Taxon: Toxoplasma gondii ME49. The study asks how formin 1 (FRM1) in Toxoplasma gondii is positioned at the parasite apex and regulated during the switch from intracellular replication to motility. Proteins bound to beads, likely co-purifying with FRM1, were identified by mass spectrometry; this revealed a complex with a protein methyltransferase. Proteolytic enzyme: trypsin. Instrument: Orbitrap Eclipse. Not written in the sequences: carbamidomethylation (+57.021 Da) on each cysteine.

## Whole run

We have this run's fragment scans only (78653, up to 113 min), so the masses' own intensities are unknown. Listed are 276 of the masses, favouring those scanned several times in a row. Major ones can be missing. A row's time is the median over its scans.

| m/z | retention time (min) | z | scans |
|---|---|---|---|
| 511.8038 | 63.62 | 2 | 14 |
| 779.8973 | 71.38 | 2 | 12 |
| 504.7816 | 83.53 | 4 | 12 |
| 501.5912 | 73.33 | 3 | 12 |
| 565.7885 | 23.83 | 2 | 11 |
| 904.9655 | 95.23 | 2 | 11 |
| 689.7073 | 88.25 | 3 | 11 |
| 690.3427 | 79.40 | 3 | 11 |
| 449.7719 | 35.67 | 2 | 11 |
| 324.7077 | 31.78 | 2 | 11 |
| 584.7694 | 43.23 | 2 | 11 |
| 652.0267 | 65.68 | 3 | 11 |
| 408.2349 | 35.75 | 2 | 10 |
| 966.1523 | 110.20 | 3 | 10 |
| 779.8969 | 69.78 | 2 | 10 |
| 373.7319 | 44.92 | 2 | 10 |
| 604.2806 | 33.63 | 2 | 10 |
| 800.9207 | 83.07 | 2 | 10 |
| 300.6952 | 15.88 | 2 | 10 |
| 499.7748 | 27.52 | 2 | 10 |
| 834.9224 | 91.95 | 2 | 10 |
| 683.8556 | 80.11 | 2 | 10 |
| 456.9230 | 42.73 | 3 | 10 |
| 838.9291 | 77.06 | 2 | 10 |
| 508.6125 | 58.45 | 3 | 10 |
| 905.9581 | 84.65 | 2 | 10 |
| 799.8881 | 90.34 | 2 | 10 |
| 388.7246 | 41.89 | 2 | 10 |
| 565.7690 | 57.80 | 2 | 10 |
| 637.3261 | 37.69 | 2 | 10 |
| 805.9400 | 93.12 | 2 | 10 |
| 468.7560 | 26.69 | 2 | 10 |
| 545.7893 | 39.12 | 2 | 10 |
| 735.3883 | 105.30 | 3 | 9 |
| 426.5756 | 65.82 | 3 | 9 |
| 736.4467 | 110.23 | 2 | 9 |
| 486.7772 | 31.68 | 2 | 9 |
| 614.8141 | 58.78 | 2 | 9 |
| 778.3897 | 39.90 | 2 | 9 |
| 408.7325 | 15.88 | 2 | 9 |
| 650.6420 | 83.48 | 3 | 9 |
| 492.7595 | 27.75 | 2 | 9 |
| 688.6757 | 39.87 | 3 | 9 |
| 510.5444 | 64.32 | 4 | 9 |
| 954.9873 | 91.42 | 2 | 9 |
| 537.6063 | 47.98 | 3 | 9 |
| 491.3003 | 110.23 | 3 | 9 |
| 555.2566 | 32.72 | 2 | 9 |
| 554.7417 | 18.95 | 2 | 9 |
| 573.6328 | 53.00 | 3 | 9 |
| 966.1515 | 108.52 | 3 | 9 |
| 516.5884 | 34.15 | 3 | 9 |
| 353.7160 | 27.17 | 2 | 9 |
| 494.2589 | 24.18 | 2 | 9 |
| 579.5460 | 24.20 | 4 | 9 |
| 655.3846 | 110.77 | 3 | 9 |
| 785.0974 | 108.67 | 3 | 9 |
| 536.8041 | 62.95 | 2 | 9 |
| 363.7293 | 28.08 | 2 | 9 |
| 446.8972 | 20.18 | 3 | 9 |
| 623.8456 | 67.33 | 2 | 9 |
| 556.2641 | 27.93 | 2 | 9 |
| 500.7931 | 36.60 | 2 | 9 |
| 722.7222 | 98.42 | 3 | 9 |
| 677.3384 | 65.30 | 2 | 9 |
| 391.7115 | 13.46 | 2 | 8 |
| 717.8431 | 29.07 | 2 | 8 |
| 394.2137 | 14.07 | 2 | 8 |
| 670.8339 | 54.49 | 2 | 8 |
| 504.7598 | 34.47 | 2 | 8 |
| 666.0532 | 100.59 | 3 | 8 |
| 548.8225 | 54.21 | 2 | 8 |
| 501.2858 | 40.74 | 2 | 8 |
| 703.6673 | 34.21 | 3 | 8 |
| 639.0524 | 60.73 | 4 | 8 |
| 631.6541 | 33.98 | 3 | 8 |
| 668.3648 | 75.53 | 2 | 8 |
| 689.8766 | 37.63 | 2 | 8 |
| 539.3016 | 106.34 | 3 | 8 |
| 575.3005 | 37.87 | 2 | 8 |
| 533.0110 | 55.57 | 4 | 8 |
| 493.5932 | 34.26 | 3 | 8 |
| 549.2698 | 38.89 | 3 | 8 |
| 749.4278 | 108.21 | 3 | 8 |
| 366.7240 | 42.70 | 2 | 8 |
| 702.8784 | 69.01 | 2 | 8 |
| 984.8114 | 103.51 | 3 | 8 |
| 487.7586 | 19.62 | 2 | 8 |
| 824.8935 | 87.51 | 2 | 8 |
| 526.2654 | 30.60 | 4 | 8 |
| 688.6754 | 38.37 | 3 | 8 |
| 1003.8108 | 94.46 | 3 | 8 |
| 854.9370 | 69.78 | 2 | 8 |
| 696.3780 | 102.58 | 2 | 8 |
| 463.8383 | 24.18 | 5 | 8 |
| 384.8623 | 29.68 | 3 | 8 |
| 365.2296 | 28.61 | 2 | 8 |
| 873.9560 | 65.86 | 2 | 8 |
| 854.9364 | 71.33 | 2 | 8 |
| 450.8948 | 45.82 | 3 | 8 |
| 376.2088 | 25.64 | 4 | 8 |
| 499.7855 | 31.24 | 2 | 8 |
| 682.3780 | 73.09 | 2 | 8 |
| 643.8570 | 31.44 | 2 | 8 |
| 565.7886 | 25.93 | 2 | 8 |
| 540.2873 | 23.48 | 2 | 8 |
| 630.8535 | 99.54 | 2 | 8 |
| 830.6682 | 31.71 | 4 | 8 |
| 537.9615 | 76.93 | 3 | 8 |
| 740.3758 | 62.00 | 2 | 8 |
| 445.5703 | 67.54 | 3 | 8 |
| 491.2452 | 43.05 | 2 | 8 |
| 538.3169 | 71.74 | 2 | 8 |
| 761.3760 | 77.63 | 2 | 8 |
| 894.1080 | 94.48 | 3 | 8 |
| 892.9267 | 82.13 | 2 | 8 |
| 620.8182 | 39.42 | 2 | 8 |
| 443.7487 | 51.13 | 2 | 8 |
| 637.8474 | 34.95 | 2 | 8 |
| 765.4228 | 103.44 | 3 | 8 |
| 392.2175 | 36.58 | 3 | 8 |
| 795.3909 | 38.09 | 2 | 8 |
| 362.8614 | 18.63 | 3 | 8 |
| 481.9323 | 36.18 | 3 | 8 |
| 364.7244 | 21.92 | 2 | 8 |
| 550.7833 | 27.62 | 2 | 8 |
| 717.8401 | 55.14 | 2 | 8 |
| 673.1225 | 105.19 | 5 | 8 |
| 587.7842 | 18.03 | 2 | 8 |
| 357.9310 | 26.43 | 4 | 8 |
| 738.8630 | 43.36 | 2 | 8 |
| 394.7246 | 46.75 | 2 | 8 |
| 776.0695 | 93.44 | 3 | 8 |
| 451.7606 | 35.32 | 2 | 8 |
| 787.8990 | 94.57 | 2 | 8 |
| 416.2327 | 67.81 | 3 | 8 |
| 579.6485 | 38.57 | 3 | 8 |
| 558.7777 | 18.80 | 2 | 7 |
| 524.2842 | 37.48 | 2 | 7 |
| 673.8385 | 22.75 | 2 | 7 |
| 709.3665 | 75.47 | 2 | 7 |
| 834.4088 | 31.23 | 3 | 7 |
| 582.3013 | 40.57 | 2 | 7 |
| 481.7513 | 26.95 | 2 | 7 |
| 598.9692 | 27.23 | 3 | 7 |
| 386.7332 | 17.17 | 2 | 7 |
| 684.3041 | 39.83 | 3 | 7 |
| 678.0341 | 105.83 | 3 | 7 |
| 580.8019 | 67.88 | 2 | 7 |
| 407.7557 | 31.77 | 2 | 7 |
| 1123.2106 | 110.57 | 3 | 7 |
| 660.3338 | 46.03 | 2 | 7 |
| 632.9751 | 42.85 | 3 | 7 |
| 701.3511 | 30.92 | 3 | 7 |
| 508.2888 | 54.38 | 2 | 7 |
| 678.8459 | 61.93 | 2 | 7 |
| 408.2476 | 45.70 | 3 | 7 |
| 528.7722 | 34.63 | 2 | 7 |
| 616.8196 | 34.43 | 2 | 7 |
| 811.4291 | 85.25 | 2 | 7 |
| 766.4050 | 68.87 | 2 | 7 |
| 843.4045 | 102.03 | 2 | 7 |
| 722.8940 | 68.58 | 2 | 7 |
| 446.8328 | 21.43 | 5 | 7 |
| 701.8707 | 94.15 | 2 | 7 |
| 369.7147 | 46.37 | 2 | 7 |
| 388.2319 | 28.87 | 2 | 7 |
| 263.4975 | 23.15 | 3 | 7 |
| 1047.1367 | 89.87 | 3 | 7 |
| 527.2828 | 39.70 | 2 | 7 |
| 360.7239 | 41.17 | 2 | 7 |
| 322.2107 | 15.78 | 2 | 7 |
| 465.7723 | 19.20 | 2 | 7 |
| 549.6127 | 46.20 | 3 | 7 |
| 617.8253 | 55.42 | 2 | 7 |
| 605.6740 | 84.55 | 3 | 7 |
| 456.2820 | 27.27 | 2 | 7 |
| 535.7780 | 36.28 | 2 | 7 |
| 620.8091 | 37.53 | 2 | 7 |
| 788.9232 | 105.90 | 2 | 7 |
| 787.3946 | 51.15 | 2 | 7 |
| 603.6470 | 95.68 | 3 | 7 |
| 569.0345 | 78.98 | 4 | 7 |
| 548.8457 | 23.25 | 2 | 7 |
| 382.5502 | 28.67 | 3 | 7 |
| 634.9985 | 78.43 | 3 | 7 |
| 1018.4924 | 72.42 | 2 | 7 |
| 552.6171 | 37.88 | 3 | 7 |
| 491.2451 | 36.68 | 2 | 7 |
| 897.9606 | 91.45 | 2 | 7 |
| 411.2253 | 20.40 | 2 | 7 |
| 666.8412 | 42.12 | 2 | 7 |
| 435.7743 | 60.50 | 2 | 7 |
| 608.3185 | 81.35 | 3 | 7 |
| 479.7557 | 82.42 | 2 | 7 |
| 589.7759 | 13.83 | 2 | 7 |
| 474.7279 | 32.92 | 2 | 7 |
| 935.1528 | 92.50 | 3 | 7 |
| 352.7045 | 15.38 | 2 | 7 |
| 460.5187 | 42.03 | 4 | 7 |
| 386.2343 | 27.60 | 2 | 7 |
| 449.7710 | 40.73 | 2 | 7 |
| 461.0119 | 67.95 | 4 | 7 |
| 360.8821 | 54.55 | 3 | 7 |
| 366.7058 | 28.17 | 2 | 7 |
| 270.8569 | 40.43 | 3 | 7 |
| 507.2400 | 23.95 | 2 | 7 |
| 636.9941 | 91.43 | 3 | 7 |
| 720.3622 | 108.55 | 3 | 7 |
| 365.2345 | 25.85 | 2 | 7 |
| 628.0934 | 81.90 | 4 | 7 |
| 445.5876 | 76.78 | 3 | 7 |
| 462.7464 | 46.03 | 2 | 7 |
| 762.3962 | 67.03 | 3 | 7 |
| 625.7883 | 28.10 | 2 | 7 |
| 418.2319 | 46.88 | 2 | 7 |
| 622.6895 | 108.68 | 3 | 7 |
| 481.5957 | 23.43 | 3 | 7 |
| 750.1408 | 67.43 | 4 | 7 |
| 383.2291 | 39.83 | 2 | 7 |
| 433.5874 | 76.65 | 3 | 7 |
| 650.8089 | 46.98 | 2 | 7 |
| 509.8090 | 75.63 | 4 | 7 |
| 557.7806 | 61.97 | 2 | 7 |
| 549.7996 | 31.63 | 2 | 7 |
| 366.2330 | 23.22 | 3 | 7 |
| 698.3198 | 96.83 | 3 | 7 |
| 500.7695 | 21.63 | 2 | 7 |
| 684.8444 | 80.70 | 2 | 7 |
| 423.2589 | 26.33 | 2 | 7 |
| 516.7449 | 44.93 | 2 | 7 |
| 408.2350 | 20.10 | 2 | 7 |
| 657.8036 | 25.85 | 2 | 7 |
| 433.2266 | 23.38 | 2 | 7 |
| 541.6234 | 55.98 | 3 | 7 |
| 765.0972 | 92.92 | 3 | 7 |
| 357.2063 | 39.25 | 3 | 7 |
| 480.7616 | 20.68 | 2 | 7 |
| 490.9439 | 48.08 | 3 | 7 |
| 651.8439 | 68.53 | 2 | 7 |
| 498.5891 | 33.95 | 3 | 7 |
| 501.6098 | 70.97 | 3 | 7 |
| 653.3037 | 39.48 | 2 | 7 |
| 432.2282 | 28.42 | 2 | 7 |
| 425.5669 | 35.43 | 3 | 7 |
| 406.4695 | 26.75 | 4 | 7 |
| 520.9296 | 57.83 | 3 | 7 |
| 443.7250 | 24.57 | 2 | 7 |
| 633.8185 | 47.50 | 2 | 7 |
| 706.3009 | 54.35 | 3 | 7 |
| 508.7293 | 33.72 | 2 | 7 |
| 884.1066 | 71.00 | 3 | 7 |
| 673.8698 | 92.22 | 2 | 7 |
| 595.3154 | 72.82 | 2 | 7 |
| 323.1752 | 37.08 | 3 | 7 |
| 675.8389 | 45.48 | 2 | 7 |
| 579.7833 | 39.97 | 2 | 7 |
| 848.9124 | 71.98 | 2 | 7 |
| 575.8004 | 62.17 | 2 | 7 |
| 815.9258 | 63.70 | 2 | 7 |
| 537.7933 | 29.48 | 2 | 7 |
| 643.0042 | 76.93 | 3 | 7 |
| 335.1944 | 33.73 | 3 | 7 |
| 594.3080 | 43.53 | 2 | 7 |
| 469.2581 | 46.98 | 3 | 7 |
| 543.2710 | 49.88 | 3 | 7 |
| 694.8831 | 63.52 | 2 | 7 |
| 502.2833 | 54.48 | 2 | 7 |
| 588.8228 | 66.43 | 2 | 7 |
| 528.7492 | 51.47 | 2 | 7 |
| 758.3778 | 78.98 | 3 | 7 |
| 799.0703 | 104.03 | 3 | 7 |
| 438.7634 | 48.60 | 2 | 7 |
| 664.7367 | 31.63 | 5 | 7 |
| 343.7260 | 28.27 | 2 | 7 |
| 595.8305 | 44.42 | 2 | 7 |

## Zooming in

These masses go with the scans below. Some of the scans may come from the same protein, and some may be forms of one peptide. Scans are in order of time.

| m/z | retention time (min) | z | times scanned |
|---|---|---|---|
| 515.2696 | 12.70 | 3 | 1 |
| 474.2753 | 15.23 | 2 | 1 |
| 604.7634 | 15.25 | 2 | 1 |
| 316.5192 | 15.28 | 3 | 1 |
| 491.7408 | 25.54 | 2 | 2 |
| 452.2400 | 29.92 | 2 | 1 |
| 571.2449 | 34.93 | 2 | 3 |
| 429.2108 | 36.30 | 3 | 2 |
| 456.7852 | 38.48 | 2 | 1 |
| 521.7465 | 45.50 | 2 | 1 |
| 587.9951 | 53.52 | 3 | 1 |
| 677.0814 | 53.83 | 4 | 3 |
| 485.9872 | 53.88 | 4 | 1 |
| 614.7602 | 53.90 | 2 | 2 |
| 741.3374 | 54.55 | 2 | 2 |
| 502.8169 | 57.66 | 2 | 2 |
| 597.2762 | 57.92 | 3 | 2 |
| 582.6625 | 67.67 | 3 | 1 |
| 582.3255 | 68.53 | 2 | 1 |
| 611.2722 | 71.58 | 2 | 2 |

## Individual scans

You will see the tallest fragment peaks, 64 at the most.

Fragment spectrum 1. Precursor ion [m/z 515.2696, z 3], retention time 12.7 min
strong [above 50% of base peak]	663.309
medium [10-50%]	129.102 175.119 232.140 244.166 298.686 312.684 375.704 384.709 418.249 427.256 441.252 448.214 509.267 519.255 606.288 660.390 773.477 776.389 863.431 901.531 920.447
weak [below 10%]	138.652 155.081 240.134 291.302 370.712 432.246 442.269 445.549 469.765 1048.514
Ions assigned:
- y1, 175.119
- y2, 232.140
- y4, 448.214
- y5, 519.255
- y6, 606.288
- y7, 663.309
- y8, 776.389
- y9, 863.431
- y10, 920.447
- y12, 1048.514
- b7^2, 312.684
- b9^2, 384.709
- b10^2, 441.252
- b11^2, 469.765
- b9-H2O^2, 375.704
- b10-H2O^2, 432.246
- p-H2O^3, 509.267
- int. PG, 155.081
Leading candidate: RGGKPGAGSLGSASEGR
Match confidence: secure
Next best: none found
Source protein: K Homology domain-containing protein (TGRH88_021880, A0A7J6KGG1)

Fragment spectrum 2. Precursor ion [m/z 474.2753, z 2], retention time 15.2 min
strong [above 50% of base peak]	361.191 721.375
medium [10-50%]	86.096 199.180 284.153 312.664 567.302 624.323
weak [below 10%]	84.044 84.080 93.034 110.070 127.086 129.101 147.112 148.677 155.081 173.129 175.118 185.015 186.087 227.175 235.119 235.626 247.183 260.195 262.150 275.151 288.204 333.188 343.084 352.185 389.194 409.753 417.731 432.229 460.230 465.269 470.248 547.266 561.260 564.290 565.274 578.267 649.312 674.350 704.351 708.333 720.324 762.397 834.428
Ions assigned:
- y1, 175.118
- y2, 262.150
- y3, 333.188
- y4, 470.248
- y4^2, 235.626
- y5, 567.302
- y5^2, 284.153
- y6, 624.323
- y6^2, 312.664
- y7, 721.375
- y7^2, 361.191
- y8^2, 417.731
- b2, 227.175
- y5-H2O^2, 275.151
- y7-NH3, 704.351
- y7-H2O^2, 352.185
- a2, 199.180
- p-H2O^2, 465.269
- int. PG-CO, 127.086
- int. PG, 155.081
- int. PH, 235.119
- int. PGPH, 389.194
- int. PGPHA, 460.230
- immonium L/I, 86.096
- immonium H, 110.070
Leading candidate: ILPGPHASR
Match confidence: secure
Next best: none found
Source protein: K Homology domain-containing protein (TGRH88_021880, A0A7J6KGG1)

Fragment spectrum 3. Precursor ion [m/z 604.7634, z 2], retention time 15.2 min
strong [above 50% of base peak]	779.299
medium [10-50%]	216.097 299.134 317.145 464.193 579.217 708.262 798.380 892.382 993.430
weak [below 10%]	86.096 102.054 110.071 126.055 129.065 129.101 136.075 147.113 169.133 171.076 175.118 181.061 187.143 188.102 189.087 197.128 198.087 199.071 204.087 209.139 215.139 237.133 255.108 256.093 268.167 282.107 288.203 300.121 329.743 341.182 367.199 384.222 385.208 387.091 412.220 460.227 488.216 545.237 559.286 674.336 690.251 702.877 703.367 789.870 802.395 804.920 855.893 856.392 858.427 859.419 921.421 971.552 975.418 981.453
Ions assigned:
- y1, 175.118
- y3, 464.193
- y4, 579.217
- y5, 708.262
- y6, 779.299
- y7, 892.382
- y8, 993.430
- b2, 216.097
- b3, 317.145
- y5-H2O, 690.251
- y8-H2O, 975.418
- y8-H2O^2, 488.216
- y9-H2O^2, 545.237
- b2-H2O, 198.087
- b2-NH3, 199.071
- b3-H2O, 299.134
- b3-NH3, 300.121
- b4-H2O, 412.220
- a2, 188.102
- int. TL-CO, 187.143
- int. TL-H2O, 197.128
- int. TL, 215.139
- immonium L/I, 86.096
- immonium E, 102.054
Leading candidate: TNTLAEDCER
Match confidence: secure
Next best: none found
Source protein: K Homology domain-containing protein (TGRH88_021880, A0A7J6KGG1)

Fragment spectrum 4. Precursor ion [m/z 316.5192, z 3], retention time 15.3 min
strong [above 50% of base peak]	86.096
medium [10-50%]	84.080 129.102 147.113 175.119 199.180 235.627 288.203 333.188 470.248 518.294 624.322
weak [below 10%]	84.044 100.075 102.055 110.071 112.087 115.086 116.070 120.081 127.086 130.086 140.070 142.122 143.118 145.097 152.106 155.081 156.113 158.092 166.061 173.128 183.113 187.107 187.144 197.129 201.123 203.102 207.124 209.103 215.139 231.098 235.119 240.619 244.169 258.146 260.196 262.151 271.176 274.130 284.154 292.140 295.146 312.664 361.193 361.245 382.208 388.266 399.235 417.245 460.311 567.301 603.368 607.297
The same neutral mass as scan 2, in a different charge state and at about the same time. Recurring here: scan 2's y3, y4, y4^2, y5, y5^2, y6, y6^2 and y7^2.
Ions assigned:
- y1, 175.119
- y2, 262.151
- y3, 333.188
- y4, 470.248
- y4^2, 235.627
- y5, 567.301
- y5^2, 284.154
- y6, 624.322
- y6^2, 312.664
- y7^2, 361.193
- y1-NH3, 158.092
- y6-NH3, 607.297
- a2, 199.180
- int. PG-CO, 127.086
- int. PG, 155.081
- int. PH-CO, 207.124
- int. HA, 209.103
- int. PH, 235.119
- int. GPH, 292.140
- immonium L/I, 86.096
- immonium H, 110.071
- immonium R-NH3, 112.087
Leading candidate: ILPGPHASR
Match confidence: secure
Next best: none found
Source protein: K Homology domain-containing protein (TGRH88_021880, A0A7J6KGG1)

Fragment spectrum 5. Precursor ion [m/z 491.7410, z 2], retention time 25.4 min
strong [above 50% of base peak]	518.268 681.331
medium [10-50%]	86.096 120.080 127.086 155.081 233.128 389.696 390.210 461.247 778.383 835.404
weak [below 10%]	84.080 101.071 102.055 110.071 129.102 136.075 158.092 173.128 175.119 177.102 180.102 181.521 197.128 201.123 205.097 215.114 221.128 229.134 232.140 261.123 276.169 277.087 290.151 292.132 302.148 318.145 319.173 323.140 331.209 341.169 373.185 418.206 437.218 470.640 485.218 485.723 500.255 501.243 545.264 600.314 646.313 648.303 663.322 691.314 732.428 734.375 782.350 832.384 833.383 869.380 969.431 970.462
Ions assigned:
- y1, 175.119
- y2, 232.140
- y3, 319.173
- y4, 390.210
- y5, 461.247
- y6, 518.268
- y7, 681.331
- y7^2, 341.169
- y8, 778.383
- y8^2, 389.696
- y9, 835.404
- y9^2, 418.206
- b2, 205.097
- b3, 302.148
- y1-NH3, 158.092
- y2-NH3, 215.114
- y4-NH3, 373.185
- y6-H2O, 500.255
- y6-NH3, 501.243
- y7-H2O, 663.322
- a2, 177.102
- int. GP-CO, 127.086
- int. GP, 155.081
- int. PY-CO, 233.128
- int. PY, 261.123
- int. GPY, 318.145
- immonium F, 120.080
- immonium Y, 136.075
Leading candidate: FGPYGAASGR
Match confidence: secure
Next best: none found
Source protein: K Homology domain-containing protein (TGRH88_021880, A0A7J6KGG1)

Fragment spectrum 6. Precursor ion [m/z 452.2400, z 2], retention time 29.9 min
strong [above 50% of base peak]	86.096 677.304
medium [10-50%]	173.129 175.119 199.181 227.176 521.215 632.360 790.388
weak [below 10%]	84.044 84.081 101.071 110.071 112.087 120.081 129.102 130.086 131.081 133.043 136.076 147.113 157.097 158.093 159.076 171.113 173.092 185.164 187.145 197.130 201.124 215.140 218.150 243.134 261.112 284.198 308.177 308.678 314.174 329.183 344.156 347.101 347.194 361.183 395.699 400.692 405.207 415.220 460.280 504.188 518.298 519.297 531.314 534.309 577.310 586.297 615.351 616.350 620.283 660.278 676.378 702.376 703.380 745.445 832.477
Ions assigned:
- y1, 175.119
- y3, 361.183
- y4, 521.215
- y4^2, 261.112
- y5, 620.283
- y6, 677.304
- y7, 790.388
- y7^2, 395.699
- b2, 227.176
- b3, 284.198
- y1-NH3, 158.093
- y3-NH3, 344.156
- y4-NH3, 504.188
- y6-NH3, 660.278
- a2, 199.181
- int. GV-CO, 129.102
- int. GV, 157.097
- int. LG, 171.113
- int. CGE, 347.101
- immonium E-H2O, 84.044
- immonium L/I, 86.096
- immonium R-NH3, 112.087
- immonium C(cam), 133.043
Leading candidate: LLGVCGER
Match confidence: secure
Next best: none found
Source protein: K Homology domain-containing protein (TGRH88_021880, A0A7J6KGG1)
Probably co-isolated: SLSPLTER/2 at m/z 451.75, with b2 201.124, y3 405.207, y4 518.298, y5 615.351, y6 702.376

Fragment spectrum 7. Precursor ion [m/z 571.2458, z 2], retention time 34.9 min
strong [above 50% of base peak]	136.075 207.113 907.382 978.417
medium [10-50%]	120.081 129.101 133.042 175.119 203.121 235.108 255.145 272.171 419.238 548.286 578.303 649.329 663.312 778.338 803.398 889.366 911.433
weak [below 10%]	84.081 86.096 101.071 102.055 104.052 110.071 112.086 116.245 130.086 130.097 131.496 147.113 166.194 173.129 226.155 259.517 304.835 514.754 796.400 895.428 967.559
Ions assigned:
- y1, 175.119
- y2, 272.171
- y3, 419.238
- y4, 548.286
- y5, 663.312
- y6, 778.338
- y7, 907.382
- y8, 978.417
- b2, 235.108
- y2-NH3, 255.145
- y7-H2O, 889.366
- a2, 207.113
- immonium E, 102.055
- immonium R-NH3, 112.086
- immonium F, 120.081
- immonium Y, 136.075
Leading candidate: YAEDDEFPR
Match confidence: secure
Next best: none found
Source protein: K Homology domain-containing protein (TGRH88_021880, A0A7J6KGG1)

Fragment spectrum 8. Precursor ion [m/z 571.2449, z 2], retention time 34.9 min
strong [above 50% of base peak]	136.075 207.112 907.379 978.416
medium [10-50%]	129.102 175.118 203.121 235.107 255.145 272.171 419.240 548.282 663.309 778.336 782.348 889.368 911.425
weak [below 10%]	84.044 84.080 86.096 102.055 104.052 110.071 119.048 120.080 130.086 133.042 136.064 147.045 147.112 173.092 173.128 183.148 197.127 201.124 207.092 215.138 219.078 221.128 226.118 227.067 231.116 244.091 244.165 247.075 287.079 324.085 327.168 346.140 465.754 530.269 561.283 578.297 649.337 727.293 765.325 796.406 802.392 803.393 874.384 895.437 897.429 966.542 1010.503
The same precursor as scan 7 and at about the same time. Shared peaks include scan 7's y1, y2, y3, y4, y5, y6, y7 and y8.
Ions assigned:
- y1, 175.118
- y2, 272.171
- y3, 419.240
- y4, 548.282
- y5, 663.309
- y6, 778.336
- y7, 907.379
- y8, 978.416
- b2, 235.107
- y2-NH3, 255.145
- y4-H2O, 530.269
- y7-H2O, 889.368
- b3-H2O, 346.140
- a2, 207.112
- immonium E-H2O, 84.044
- immonium E, 102.055
- immonium F, 120.080
- immonium Y, 136.075
Leading candidate: YAEDDEFPR
Match confidence: secure
Next best: none found
Source protein: K Homology domain-containing protein (TGRH88_021880, A0A7J6KGG1)

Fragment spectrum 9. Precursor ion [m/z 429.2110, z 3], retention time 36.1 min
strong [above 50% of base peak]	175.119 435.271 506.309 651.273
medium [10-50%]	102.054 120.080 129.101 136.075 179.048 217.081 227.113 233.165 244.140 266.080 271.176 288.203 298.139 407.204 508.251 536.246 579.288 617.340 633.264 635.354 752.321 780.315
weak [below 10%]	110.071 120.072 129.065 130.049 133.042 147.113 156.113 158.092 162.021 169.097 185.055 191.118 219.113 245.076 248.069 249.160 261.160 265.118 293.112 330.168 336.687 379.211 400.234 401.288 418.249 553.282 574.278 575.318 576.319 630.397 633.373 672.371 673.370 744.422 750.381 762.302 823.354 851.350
Ions assigned:
- y1, 175.119
- y2, 288.203
- y3, 435.271
- y4, 506.309
- y5, 635.354
- y6, 750.381
- b2, 244.140
- b3, 407.204
- b4, 536.246
- b5, 651.273
- b6, 780.315
- b7, 851.350
- y1-NH3, 158.092
- y2-NH3, 271.176
- y3-NH3, 418.249
- y5-H2O, 617.340
- b2-NH3, 227.113
- b5-H2O, 633.264
- b6-H2O, 762.302
- a3, 379.211
- a4, 508.251
- a6, 752.321
- a7, 823.354
- int. AF-CO, 191.118
- int. ED-CO, 217.081
- int. AF, 219.113
- int. FL-CO, 233.165
- int. ED, 245.076
- int. FL, 261.160
- int. YE-CO, 265.118
- int. YE, 293.112
- immonium E, 102.054
- immonium F, 120.080
- immonium Y, 136.075
Leading candidate: SRYEDEAFLR
Match confidence: secure
Next best: none found
Source protein: K Homology domain-containing protein (TGRH88_021880, A0A7J6KGG1)

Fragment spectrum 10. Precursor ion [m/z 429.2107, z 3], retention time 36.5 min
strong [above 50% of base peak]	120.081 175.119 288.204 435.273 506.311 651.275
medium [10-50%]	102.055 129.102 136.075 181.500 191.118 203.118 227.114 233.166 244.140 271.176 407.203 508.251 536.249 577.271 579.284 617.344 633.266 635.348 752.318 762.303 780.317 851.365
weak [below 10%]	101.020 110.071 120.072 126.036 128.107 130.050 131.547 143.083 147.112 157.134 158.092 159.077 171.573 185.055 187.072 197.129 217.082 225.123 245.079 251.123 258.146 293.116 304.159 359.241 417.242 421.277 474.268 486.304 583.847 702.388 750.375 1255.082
Same precursor as scan 9 and at about the same time. The peaks in common include scan 9's b6, b7, y1, y2, y3, y4, y5 and y6.
Ions assigned:
- y1, 175.119
- y2, 288.204
- y3, 435.273
- y4, 506.311
- y5, 635.348
- y6, 750.375
- b2, 244.140
- b3, 407.203
- b4, 536.249
- b5, 651.275
- b6, 780.317
- b7, 851.365
- y1-NH3, 158.092
- y2-NH3, 271.176
- y5-H2O, 617.344
- b2-NH3, 227.114
- b5-H2O, 633.266
- b6-H2O, 762.303
- a4, 508.251
- a6, 752.318
- int. ED-CO, 217.082
- int. ED, 245.079
- int. YE, 293.116
- immonium E, 102.055
- immonium F, 120.081
- immonium Y, 136.075
Leading candidate: SRYEDEAFLR
Match confidence: secure
Next best: none found
Source protein: K Homology domain-containing protein (TGRH88_021880, A0A7J6KGG1)

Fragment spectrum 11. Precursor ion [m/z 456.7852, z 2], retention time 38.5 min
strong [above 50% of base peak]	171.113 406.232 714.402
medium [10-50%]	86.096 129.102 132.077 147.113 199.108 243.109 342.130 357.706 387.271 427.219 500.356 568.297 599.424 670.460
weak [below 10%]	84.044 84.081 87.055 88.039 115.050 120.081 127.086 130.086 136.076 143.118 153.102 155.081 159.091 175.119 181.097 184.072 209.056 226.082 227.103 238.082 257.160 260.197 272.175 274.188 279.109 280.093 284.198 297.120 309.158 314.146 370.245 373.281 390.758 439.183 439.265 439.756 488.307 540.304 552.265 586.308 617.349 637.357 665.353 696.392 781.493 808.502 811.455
Ions assigned:
- y1, 175.119
- y2, 274.188
- y3, 387.271
- y4, 500.356
- y5, 599.424
- y6, 670.460
- b2, 243.109
- b3, 314.146
- y2-NH3, 257.160
- y3-NH3, 370.245
- y7-NH3, 781.493
- b2-NH3, 226.082
- b3-NH3, 297.120
- a1, 87.055
- int. AVL, 284.198
- immonium Q-NH3, 84.044
- immonium L/I, 86.096
Leading candidate: NQAVLLVR
Match confidence: secure
Next best: none found
Source protein: K Homology domain-containing protein (TGRH88_021880, A0A7J6KGG1)
Probably co-isolated: TPPEDILK/2 at m/z 456.76, with y1 147.113, b2 199.108, y2 260.197, y3 373.281, y4 488.307, y5 617.349, y6 714.402, y7 811.455

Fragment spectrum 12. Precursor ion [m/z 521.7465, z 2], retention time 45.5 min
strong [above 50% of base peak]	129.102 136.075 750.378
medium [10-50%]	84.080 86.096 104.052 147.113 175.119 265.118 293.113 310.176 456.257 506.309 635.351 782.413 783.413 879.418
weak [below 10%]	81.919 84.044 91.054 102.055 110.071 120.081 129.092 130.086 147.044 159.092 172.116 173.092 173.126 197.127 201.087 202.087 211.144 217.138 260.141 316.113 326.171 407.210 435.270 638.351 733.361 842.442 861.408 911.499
Relative to scan 10, this peptide measures about 243.13 Da lighter. The peaks in common include that scan's y1, y3, y4, y5 and y6. Shifted by that mass: scan 10's b4 to 293.113 (b2 here).
Ions assigned:
- y1, 175.119
- y3, 435.270
- y4, 506.309
- y5, 635.351
- y6, 750.378
- y7, 879.418
- b2, 293.113
- y7-H2O, 861.408
- a2, 265.118
- int. EA-CO, 173.092
- int. EA, 201.087
- int. DEA, 316.113
- immonium E-H2O, 84.044
- immonium L/I, 86.096
- immonium E, 102.055
- immonium F, 120.081
- immonium Y, 136.075
Leading candidate: YEDEAFLR
Match confidence: secure
Next best: none found
Source protein: K Homology domain-containing protein (TGRH88_021880, A0A7J6KGG1)

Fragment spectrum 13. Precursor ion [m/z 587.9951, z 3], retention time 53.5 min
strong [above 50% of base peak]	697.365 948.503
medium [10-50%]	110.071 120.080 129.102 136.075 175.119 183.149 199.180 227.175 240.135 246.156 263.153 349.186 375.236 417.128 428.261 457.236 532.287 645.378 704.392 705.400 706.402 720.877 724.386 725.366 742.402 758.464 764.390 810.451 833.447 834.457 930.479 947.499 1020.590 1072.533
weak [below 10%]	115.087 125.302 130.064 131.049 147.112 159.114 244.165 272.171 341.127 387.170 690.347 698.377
Ions assigned:
- y1, 175.119
- y2, 272.171
- y4, 428.261
- y7, 697.365
- y7^2, 349.186
- y8, 810.451
- y10, 1020.590
- b7, 742.402
- b2-NH3, 240.135
- b2-H2O^2, 120.080
- b7-H2O, 724.386
- b7-NH3, 725.366
- int. PAAM(+15.99), 387.170
Leading candidate: QKVPAAM(+15.99)PLLPGDGVPR
Match confidence: probable
Next best: none found
Source protein: K Homology domain-containing protein (TGRH88_021880, A0A7J6KGG1)

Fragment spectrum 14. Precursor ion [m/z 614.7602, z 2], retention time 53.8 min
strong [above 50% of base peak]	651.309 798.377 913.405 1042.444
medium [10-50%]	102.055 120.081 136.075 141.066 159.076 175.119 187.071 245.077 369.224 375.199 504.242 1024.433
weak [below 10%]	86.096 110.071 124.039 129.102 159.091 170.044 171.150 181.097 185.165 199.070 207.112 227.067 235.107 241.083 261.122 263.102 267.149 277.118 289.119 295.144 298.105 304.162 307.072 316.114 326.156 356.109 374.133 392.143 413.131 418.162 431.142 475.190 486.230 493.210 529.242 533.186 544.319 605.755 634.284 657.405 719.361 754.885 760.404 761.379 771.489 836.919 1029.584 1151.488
Ions assigned:
- y1, 175.119
- y2, 304.162
- y3, 375.199
- y4, 504.242
- y5, 651.309
- y5^2, 326.156
- y6, 798.377
- y7, 913.405
- y8, 1042.444
- b2, 187.071
- b3, 316.114
- b4, 431.142
- y4-H2O, 486.230
- y5-NH3, 634.284
- y8-H2O, 1024.433
- b3-H2O, 298.105
- b4-H2O, 413.131
- a2, 159.076
- p-H2O^2, 605.755
- int. ED-H2O, 227.067
- int. DF-CO, 235.107
- int. ED, 245.077
- int. DF, 263.102
- int. FF-CO, 267.149
- int. FE, 277.118
- int. FF, 295.144
- int. EDF-H2O, 374.133
- int. EDF, 392.143
- immonium E, 102.055
- immonium F, 120.081
Leading candidate: GEEDFFEAER
Match confidence: secure
Next best: none found
Source protein: K Homology domain-containing protein (TGRH88_021880, A0A7J6KGG1)

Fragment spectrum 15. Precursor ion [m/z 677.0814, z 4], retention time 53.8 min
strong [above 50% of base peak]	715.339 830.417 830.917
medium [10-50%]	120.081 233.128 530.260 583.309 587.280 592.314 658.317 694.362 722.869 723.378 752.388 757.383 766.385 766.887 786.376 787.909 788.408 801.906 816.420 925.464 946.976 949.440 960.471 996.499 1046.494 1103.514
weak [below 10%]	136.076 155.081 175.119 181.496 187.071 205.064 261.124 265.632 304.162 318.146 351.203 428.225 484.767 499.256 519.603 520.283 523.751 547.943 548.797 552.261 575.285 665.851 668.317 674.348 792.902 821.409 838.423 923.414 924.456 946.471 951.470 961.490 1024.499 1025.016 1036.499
Ions assigned:
- y1, 175.119
- y2, 304.162
- y4, 530.260
- y4^2, 265.632
- y5, 587.280
- y6, 658.317
- y7, 715.339
- y8, 786.376
- y9, 949.440
- y10, 1046.494
- y10^2, 523.751
- y11, 1103.514
- y11^2, 552.261
- b8^2, 428.225
- b9^2, 484.767
- b10^2, 520.283
- b11^2, 548.797
- b12^2, 592.314
- b13^2, 665.851
- b14^2, 694.362
- b15^2, 722.869
- b16^2, 766.385
- b17^2, 801.906
- b18^2, 830.417
- b20^2, 960.471
- b22^2, 1024.499
- b6-NH3, 668.317
- b8-NH3, 838.423
- b12-H2O^2, 583.309
- b16-H2O^2, 757.383
- b17-H2O^2, 792.902
- b18-H2O^2, 821.409
- b20-H2O^2, 951.470
- int. GP, 155.081
- int. GE, 187.071
- int. PY-CO, 233.128
- int. PY, 261.124
- int. GPY, 318.146
- immonium F, 120.081
- immonium Y, 136.076
- b16^2 iso1, 766.887
- b18^2 iso1, 830.917
Leading candidate: RRGEEGAVLAGSFGGSAGPYAGAGPEER
Match confidence: secure
Next best: none found
Source protein: K Homology domain-containing protein (TGRH88_021880, A0A7J6KGG1)

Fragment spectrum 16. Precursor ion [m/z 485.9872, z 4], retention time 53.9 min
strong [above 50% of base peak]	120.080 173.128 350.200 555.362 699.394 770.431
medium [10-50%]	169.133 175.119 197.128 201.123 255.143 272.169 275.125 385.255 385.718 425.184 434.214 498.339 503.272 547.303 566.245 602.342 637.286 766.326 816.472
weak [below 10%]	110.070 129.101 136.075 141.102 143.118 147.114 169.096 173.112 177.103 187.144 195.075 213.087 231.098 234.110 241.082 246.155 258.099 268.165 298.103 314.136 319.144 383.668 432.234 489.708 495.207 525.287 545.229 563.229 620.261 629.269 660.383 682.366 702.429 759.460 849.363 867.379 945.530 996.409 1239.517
Ions assigned:
- y1, 175.119
- y2, 272.169
- y3, 385.255
- y4, 498.339
- y5, 555.362
- y6, 702.429
- y7, 759.460
- y8, 816.472
- y9, 945.530
- b2, 275.125
- b4, 495.207
- b5, 566.245
- b6, 637.286
- b6^2, 319.144
- b7, 766.326
- b7^2, 383.668
- b8, 867.379
- b9, 996.409
- b10^2, 563.229
- b12, 1239.517
- b12^2, 620.261
- y2-NH3, 255.143
- b3-H2O, 314.136
- b8-H2O, 849.363
- b8-H2O^2, 425.184
- b9-H2O^2, 489.708
- immonium H, 110.070
- immonium F, 120.080
- immonium Y, 136.075
Leading candidate: HHGYAAETEEGGFGILPR
Match confidence: secure
Next best: none found
Source protein: K Homology domain-containing protein (TGRH88_021880, A0A7J6KGG1)

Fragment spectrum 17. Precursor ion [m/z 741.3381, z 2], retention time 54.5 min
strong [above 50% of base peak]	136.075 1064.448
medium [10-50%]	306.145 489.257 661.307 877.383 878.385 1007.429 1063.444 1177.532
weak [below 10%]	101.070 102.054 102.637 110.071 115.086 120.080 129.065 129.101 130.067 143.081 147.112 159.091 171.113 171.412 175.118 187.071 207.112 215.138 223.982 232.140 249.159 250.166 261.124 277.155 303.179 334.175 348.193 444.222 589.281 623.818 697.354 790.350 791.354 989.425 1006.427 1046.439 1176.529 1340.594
Ions assigned:
- y1, 175.118
- y2, 232.140
- y3, 303.179
- y4, 489.257
- y6, 661.307
- y7, 790.350
- y8, 877.383
- y9, 1006.427
- y10, 1063.444
- y11, 1176.529
- b2, 143.081
- b3, 306.145
- b9, 878.385
- a2, 115.086
- int. AG-CO, 101.070
- int. AG, 129.065
- int. LG, 171.113
- int. GE, 187.071
- int. YL-CO, 249.159
- int. YL, 277.155
- int. YLG, 334.175
- int. AYL, 348.193
- immonium E, 102.054
- immonium Y, 136.075
- immonium W, 159.091
Leading candidate: AAYLGESEGDWAGR
Match confidence: secure
Next best: none found
Source protein: K Homology domain-containing protein (TGRH88_021880, A0A7J6KGG1)

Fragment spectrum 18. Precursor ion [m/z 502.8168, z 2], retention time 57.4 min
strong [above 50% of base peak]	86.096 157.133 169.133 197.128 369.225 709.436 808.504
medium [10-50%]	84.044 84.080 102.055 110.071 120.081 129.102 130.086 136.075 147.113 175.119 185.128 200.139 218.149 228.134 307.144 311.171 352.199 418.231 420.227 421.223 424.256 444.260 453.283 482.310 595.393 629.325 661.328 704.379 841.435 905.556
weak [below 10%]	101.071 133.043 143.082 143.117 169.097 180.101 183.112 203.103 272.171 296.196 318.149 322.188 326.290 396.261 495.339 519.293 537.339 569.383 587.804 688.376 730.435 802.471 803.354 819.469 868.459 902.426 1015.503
Ions assigned:
- y1, 175.119
- y2, 272.171
- y3, 369.225
- y4, 482.310
- y5, 595.393
- y6, 709.436
- y7, 808.504
- y8, 905.556
- y8^2, 453.283
- b2, 197.128
- b3, 296.196
- y3-NH3, 352.199
- a2, 169.133
- int. NL-CO, 200.139
- int. NL, 228.134
- int. PVN, 311.171
- int. PVNL, 424.256
- int. PVNLL, 537.339
- immonium L/I, 86.096
Leading candidate: VPVNLLPPR
Match confidence: secure
Next best: none found
Source protein: K Homology domain-containing protein (TGRH88_021880, A0A7J6KGG1)

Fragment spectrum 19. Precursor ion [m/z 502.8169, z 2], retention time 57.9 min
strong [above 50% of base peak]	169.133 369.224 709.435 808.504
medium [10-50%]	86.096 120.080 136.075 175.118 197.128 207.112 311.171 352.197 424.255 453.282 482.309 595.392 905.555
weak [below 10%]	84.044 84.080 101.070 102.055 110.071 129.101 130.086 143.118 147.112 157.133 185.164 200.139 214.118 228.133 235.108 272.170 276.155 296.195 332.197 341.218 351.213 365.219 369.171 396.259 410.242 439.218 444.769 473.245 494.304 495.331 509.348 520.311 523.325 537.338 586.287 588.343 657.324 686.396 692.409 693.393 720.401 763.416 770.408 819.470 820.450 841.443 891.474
Same precursor as scan 18. Recurring here: that scan's y2, y3, y4, y5, y6, y7, y8 and y8^2.
Ions assigned:
- y1, 175.118
- y2, 272.170
- y3, 369.224
- y4, 482.309
- y5, 595.392
- y6, 709.435
- y7, 808.504
- y8, 905.555
- y8^2, 453.282
- b2, 197.128
- b3, 296.195
- b4, 410.242
- b5, 523.325
- y3-H2O, 351.213
- y3-NH3, 352.197
- y6-NH3, 692.409
- y8-NH3^2, 444.769
- a2, 169.133
- a5, 495.331
- p-NH3^2, 494.304
- int. NL-CO, 200.139
- int. VN, 214.118
- int. NL, 228.133
- int. PVN, 311.171
- int. NLL, 341.218
- int. PVNL, 424.255
- int. PVNLL, 537.338
- immonium L/I, 86.096
Leading candidate: VPVNLLPPR
Match confidence: secure
Next best: none found
Source protein: K Homology domain-containing protein (TGRH88_021880, A0A7J6KGG1)

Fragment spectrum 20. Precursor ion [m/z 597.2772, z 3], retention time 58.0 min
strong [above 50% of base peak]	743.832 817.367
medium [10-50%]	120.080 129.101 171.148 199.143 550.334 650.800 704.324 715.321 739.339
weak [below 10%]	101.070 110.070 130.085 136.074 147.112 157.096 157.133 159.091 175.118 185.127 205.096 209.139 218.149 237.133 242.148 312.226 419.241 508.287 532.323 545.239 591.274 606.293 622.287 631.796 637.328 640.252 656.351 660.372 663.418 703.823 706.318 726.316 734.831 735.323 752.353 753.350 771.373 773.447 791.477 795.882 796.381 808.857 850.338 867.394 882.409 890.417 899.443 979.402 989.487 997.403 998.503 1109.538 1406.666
Ions assigned:
- y1, 175.118
- y4, 508.287
- y5, 637.328
- y6, 752.353
- y7, 867.394
- y10^2, 622.287
- y11^2, 650.800
- y12^2, 715.321
- y13^2, 743.832
- y14^2, 817.367
- b2, 157.096
- y6-NH3, 735.323
- y12-H2O^2, 706.318
- y13-H2O^2, 734.831
- y14-NH3^2, 808.857
- a2, 129.101
- p-H2O^3, 591.274
- int. FG, 205.096
- immonium F, 120.080
- immonium Y, 136.074
Leading candidate: GVFGEGGYRDDEGYLR
Match confidence: secure
Next best: none found
Source protein: K Homology domain-containing protein (TGRH88_021880, A0A7J6KGG1)
Probably co-isolated: VVIAGSGSEVHFCVEAK/3 at m/z 596.97, with y1 147.112, b2 199.143, y2 218.149, b3 312.226, y5 606.293, y7 890.417, y8 989.487

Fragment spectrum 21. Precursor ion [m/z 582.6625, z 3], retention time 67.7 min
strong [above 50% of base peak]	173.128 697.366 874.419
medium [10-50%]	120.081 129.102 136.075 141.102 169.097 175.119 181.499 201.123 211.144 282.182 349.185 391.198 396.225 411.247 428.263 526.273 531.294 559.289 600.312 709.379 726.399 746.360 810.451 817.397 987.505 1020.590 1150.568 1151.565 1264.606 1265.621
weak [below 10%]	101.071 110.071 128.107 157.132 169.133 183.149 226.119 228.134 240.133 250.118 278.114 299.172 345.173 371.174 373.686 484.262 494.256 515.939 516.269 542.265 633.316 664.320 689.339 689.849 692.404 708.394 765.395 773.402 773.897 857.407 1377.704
Against scan 13, the neutral mass is about 16.00 Da lighter. Recurring here: scan 13's y1, y4, y7, y7^2, y8 and y10. Shifted by that mass: that scan's b7 to 726.399.
Ions assigned:
- y1, 175.119
- y4, 428.263
- y6, 600.312
- y7, 697.366
- y7^2, 349.185
- y8, 810.451
- y10, 1020.590
- b7, 726.399
- b2-NH3, 240.133
- b2-H2O^2, 120.081
- b7-H2O, 708.394
- b7-NH3, 709.379
- a1, 101.071
- int. PAAM, 371.174
Leading candidate: QKVPAAMPLLPGDGVPR
Match confidence: probable
Next best: none found
Source protein: K Homology domain-containing protein (TGRH88_021880, A0A7J6KGG1)
Probably co-isolated: TVPAINYLGAGYDHVR/3 at m/z 582.64, with b2 201.123, y3 411.247, y4 526.273, y5 689.339, y6 746.360, y7 817.397, y8 874.419, y9 987.505, y10 1150.568, y11 1264.606, y12 1377.704

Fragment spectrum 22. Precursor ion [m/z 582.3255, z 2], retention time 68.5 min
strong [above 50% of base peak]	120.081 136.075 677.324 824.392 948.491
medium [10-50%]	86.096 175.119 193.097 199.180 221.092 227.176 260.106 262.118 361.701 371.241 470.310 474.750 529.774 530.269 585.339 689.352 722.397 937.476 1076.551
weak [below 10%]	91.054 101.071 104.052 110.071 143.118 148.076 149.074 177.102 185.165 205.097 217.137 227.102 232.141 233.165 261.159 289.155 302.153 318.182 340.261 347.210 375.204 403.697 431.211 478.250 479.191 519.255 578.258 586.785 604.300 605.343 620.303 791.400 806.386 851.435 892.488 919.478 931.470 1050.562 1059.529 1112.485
Ions assigned:
- y1, 175.119
- y2, 232.141
- y5, 519.255
- y6, 620.303
- y7, 677.324
- y8, 824.392
- y9, 937.476
- y10, 1050.562
- b2, 227.176
- b3, 340.261
- y8-H2O, 806.386
- y8-H2O^2, 403.697
- a2, 199.180
- int. FG-CO, 177.102
- int. FG, 205.097
- int. IF-CO, 233.165
- int. IF, 261.159
- int. IFG, 318.182
- immonium L/I, 86.096
- immonium F, 120.081
Leading candidate: LLIFGTSAEGR
Match confidence: secure
Next best: none found
Source protein: K Homology domain-containing protein (TGRH88_021880, A0A7J6KGG1)

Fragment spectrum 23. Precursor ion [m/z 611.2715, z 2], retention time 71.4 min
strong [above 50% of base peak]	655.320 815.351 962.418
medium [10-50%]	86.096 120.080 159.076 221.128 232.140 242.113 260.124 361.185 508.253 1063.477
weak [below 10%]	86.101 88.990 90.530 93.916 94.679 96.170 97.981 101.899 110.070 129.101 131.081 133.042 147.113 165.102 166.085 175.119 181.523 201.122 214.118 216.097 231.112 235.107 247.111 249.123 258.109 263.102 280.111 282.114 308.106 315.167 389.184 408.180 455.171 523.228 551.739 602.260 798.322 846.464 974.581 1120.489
Ions assigned:
- y1, 175.119
- y2, 232.140
- y3, 361.185
- y4, 508.253
- y5, 655.320
- y6, 815.351
- y6^2, 408.180
- y7, 962.418
- y9, 1120.489
- b2, 159.076
- b3, 260.124
- y6-NH3, 798.322
- y8-H2O^2, 523.228
- y9-H2O^2, 551.739
- b3-H2O, 242.113
- b4-H2O, 389.184
- a2, 131.081
- p-H2O^2, 602.260
- int. TF-CO, 221.128
- int. TF-H2O, 231.112
- int. TF, 249.123
- int. FC-CO, 280.111
- int. FC, 308.106
- immonium F, 120.080
- immonium C(cam), 133.042
Leading candidate: TGTFCFFEGR
Match confidence: secure
Next best: none found
Source protein: K Homology domain-containing protein (TGRH88_021880, A0A7J6KGG1)

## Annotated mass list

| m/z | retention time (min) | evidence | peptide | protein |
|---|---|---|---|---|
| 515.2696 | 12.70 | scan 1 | RGGKPGAGSLGSASEGR | K Homology domain-containing protein (A0A7J6KGG1) |
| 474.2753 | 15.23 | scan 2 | ILPGPHASR | K Homology domain-containing protein (A0A7J6KGG1) |
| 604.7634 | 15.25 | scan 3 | TNTLAEDCER | K Homology domain-containing protein (A0A7J6KGG1) |
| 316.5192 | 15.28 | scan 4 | ILPGPHASR | K Homology domain-containing protein (A0A7J6KGG1) |
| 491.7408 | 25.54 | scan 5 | FGPYGAASGR | K Homology domain-containing protein (A0A7J6KGG1) |
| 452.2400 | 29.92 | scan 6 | LLGVCGER | K Homology domain-containing protein (A0A7J6KGG1) |
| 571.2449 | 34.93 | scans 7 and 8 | YAEDDEFPR | K Homology domain-containing protein (A0A7J6KGG1) |
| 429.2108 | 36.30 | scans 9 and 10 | SRYEDEAFLR | K Homology domain-containing protein (A0A7J6KGG1) |
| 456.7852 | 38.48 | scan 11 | NQAVLLVR | K Homology domain-containing protein (A0A7J6KGG1) |
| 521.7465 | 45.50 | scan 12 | YEDEAFLR | K Homology domain-containing protein (A0A7J6KGG1) |
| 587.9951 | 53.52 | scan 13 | QKVPAAM(+15.99)PLLPGDGVPR | K Homology domain-containing protein (A0A7J6KGG1) |
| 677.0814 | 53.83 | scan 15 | RRGEEGAVLAGSFGGSAGPYAGAGPEER | K Homology domain-containing protein (A0A7J6KGG1) |
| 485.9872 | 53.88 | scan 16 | HHGYAAETEEGGFGILPR | K Homology domain-containing protein (A0A7J6KGG1) |
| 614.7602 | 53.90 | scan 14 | GEEDFFEAER | K Homology domain-containing protein (A0A7J6KGG1) |
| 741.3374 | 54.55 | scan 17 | AAYLGESEGDWAGR | K Homology domain-containing protein (A0A7J6KGG1) |
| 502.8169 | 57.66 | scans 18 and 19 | VPVNLLPPR | K Homology domain-containing protein (A0A7J6KGG1) |
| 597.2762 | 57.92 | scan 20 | GVFGEGGYRDDEGYLR | K Homology domain-containing protein (A0A7J6KGG1) |
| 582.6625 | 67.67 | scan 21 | QKVPAAMPLLPGDGVPR | K Homology domain-containing protein (A0A7J6KGG1) |
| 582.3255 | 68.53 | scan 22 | LLIFGTSAEGR | K Homology domain-containing protein (A0A7J6KGG1) |
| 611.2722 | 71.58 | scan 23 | TGTFCFFEGR | K Homology domain-containing protein (A0A7J6KGG1) |

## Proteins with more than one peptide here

- Scans 1, 2, 3, 4, 5, 6, 7, 8, 9, 10, 11, 12, 13, 14, 15, 16, 17, 18, 19, 20, 21, 22 and 23: 18 peptides of K Homology domain-containing protein (TGRH88_021880, A0A7J6KGG1). These scans cover residues 676-702, 707-725, 727-734, 792-809, 816-832, 888-897, 902-911, 925-940, 1023-1036, 1142-1151, 1186-1194, 1227-1236, 1249-1266 and 1343-1370 of its 1492 residues.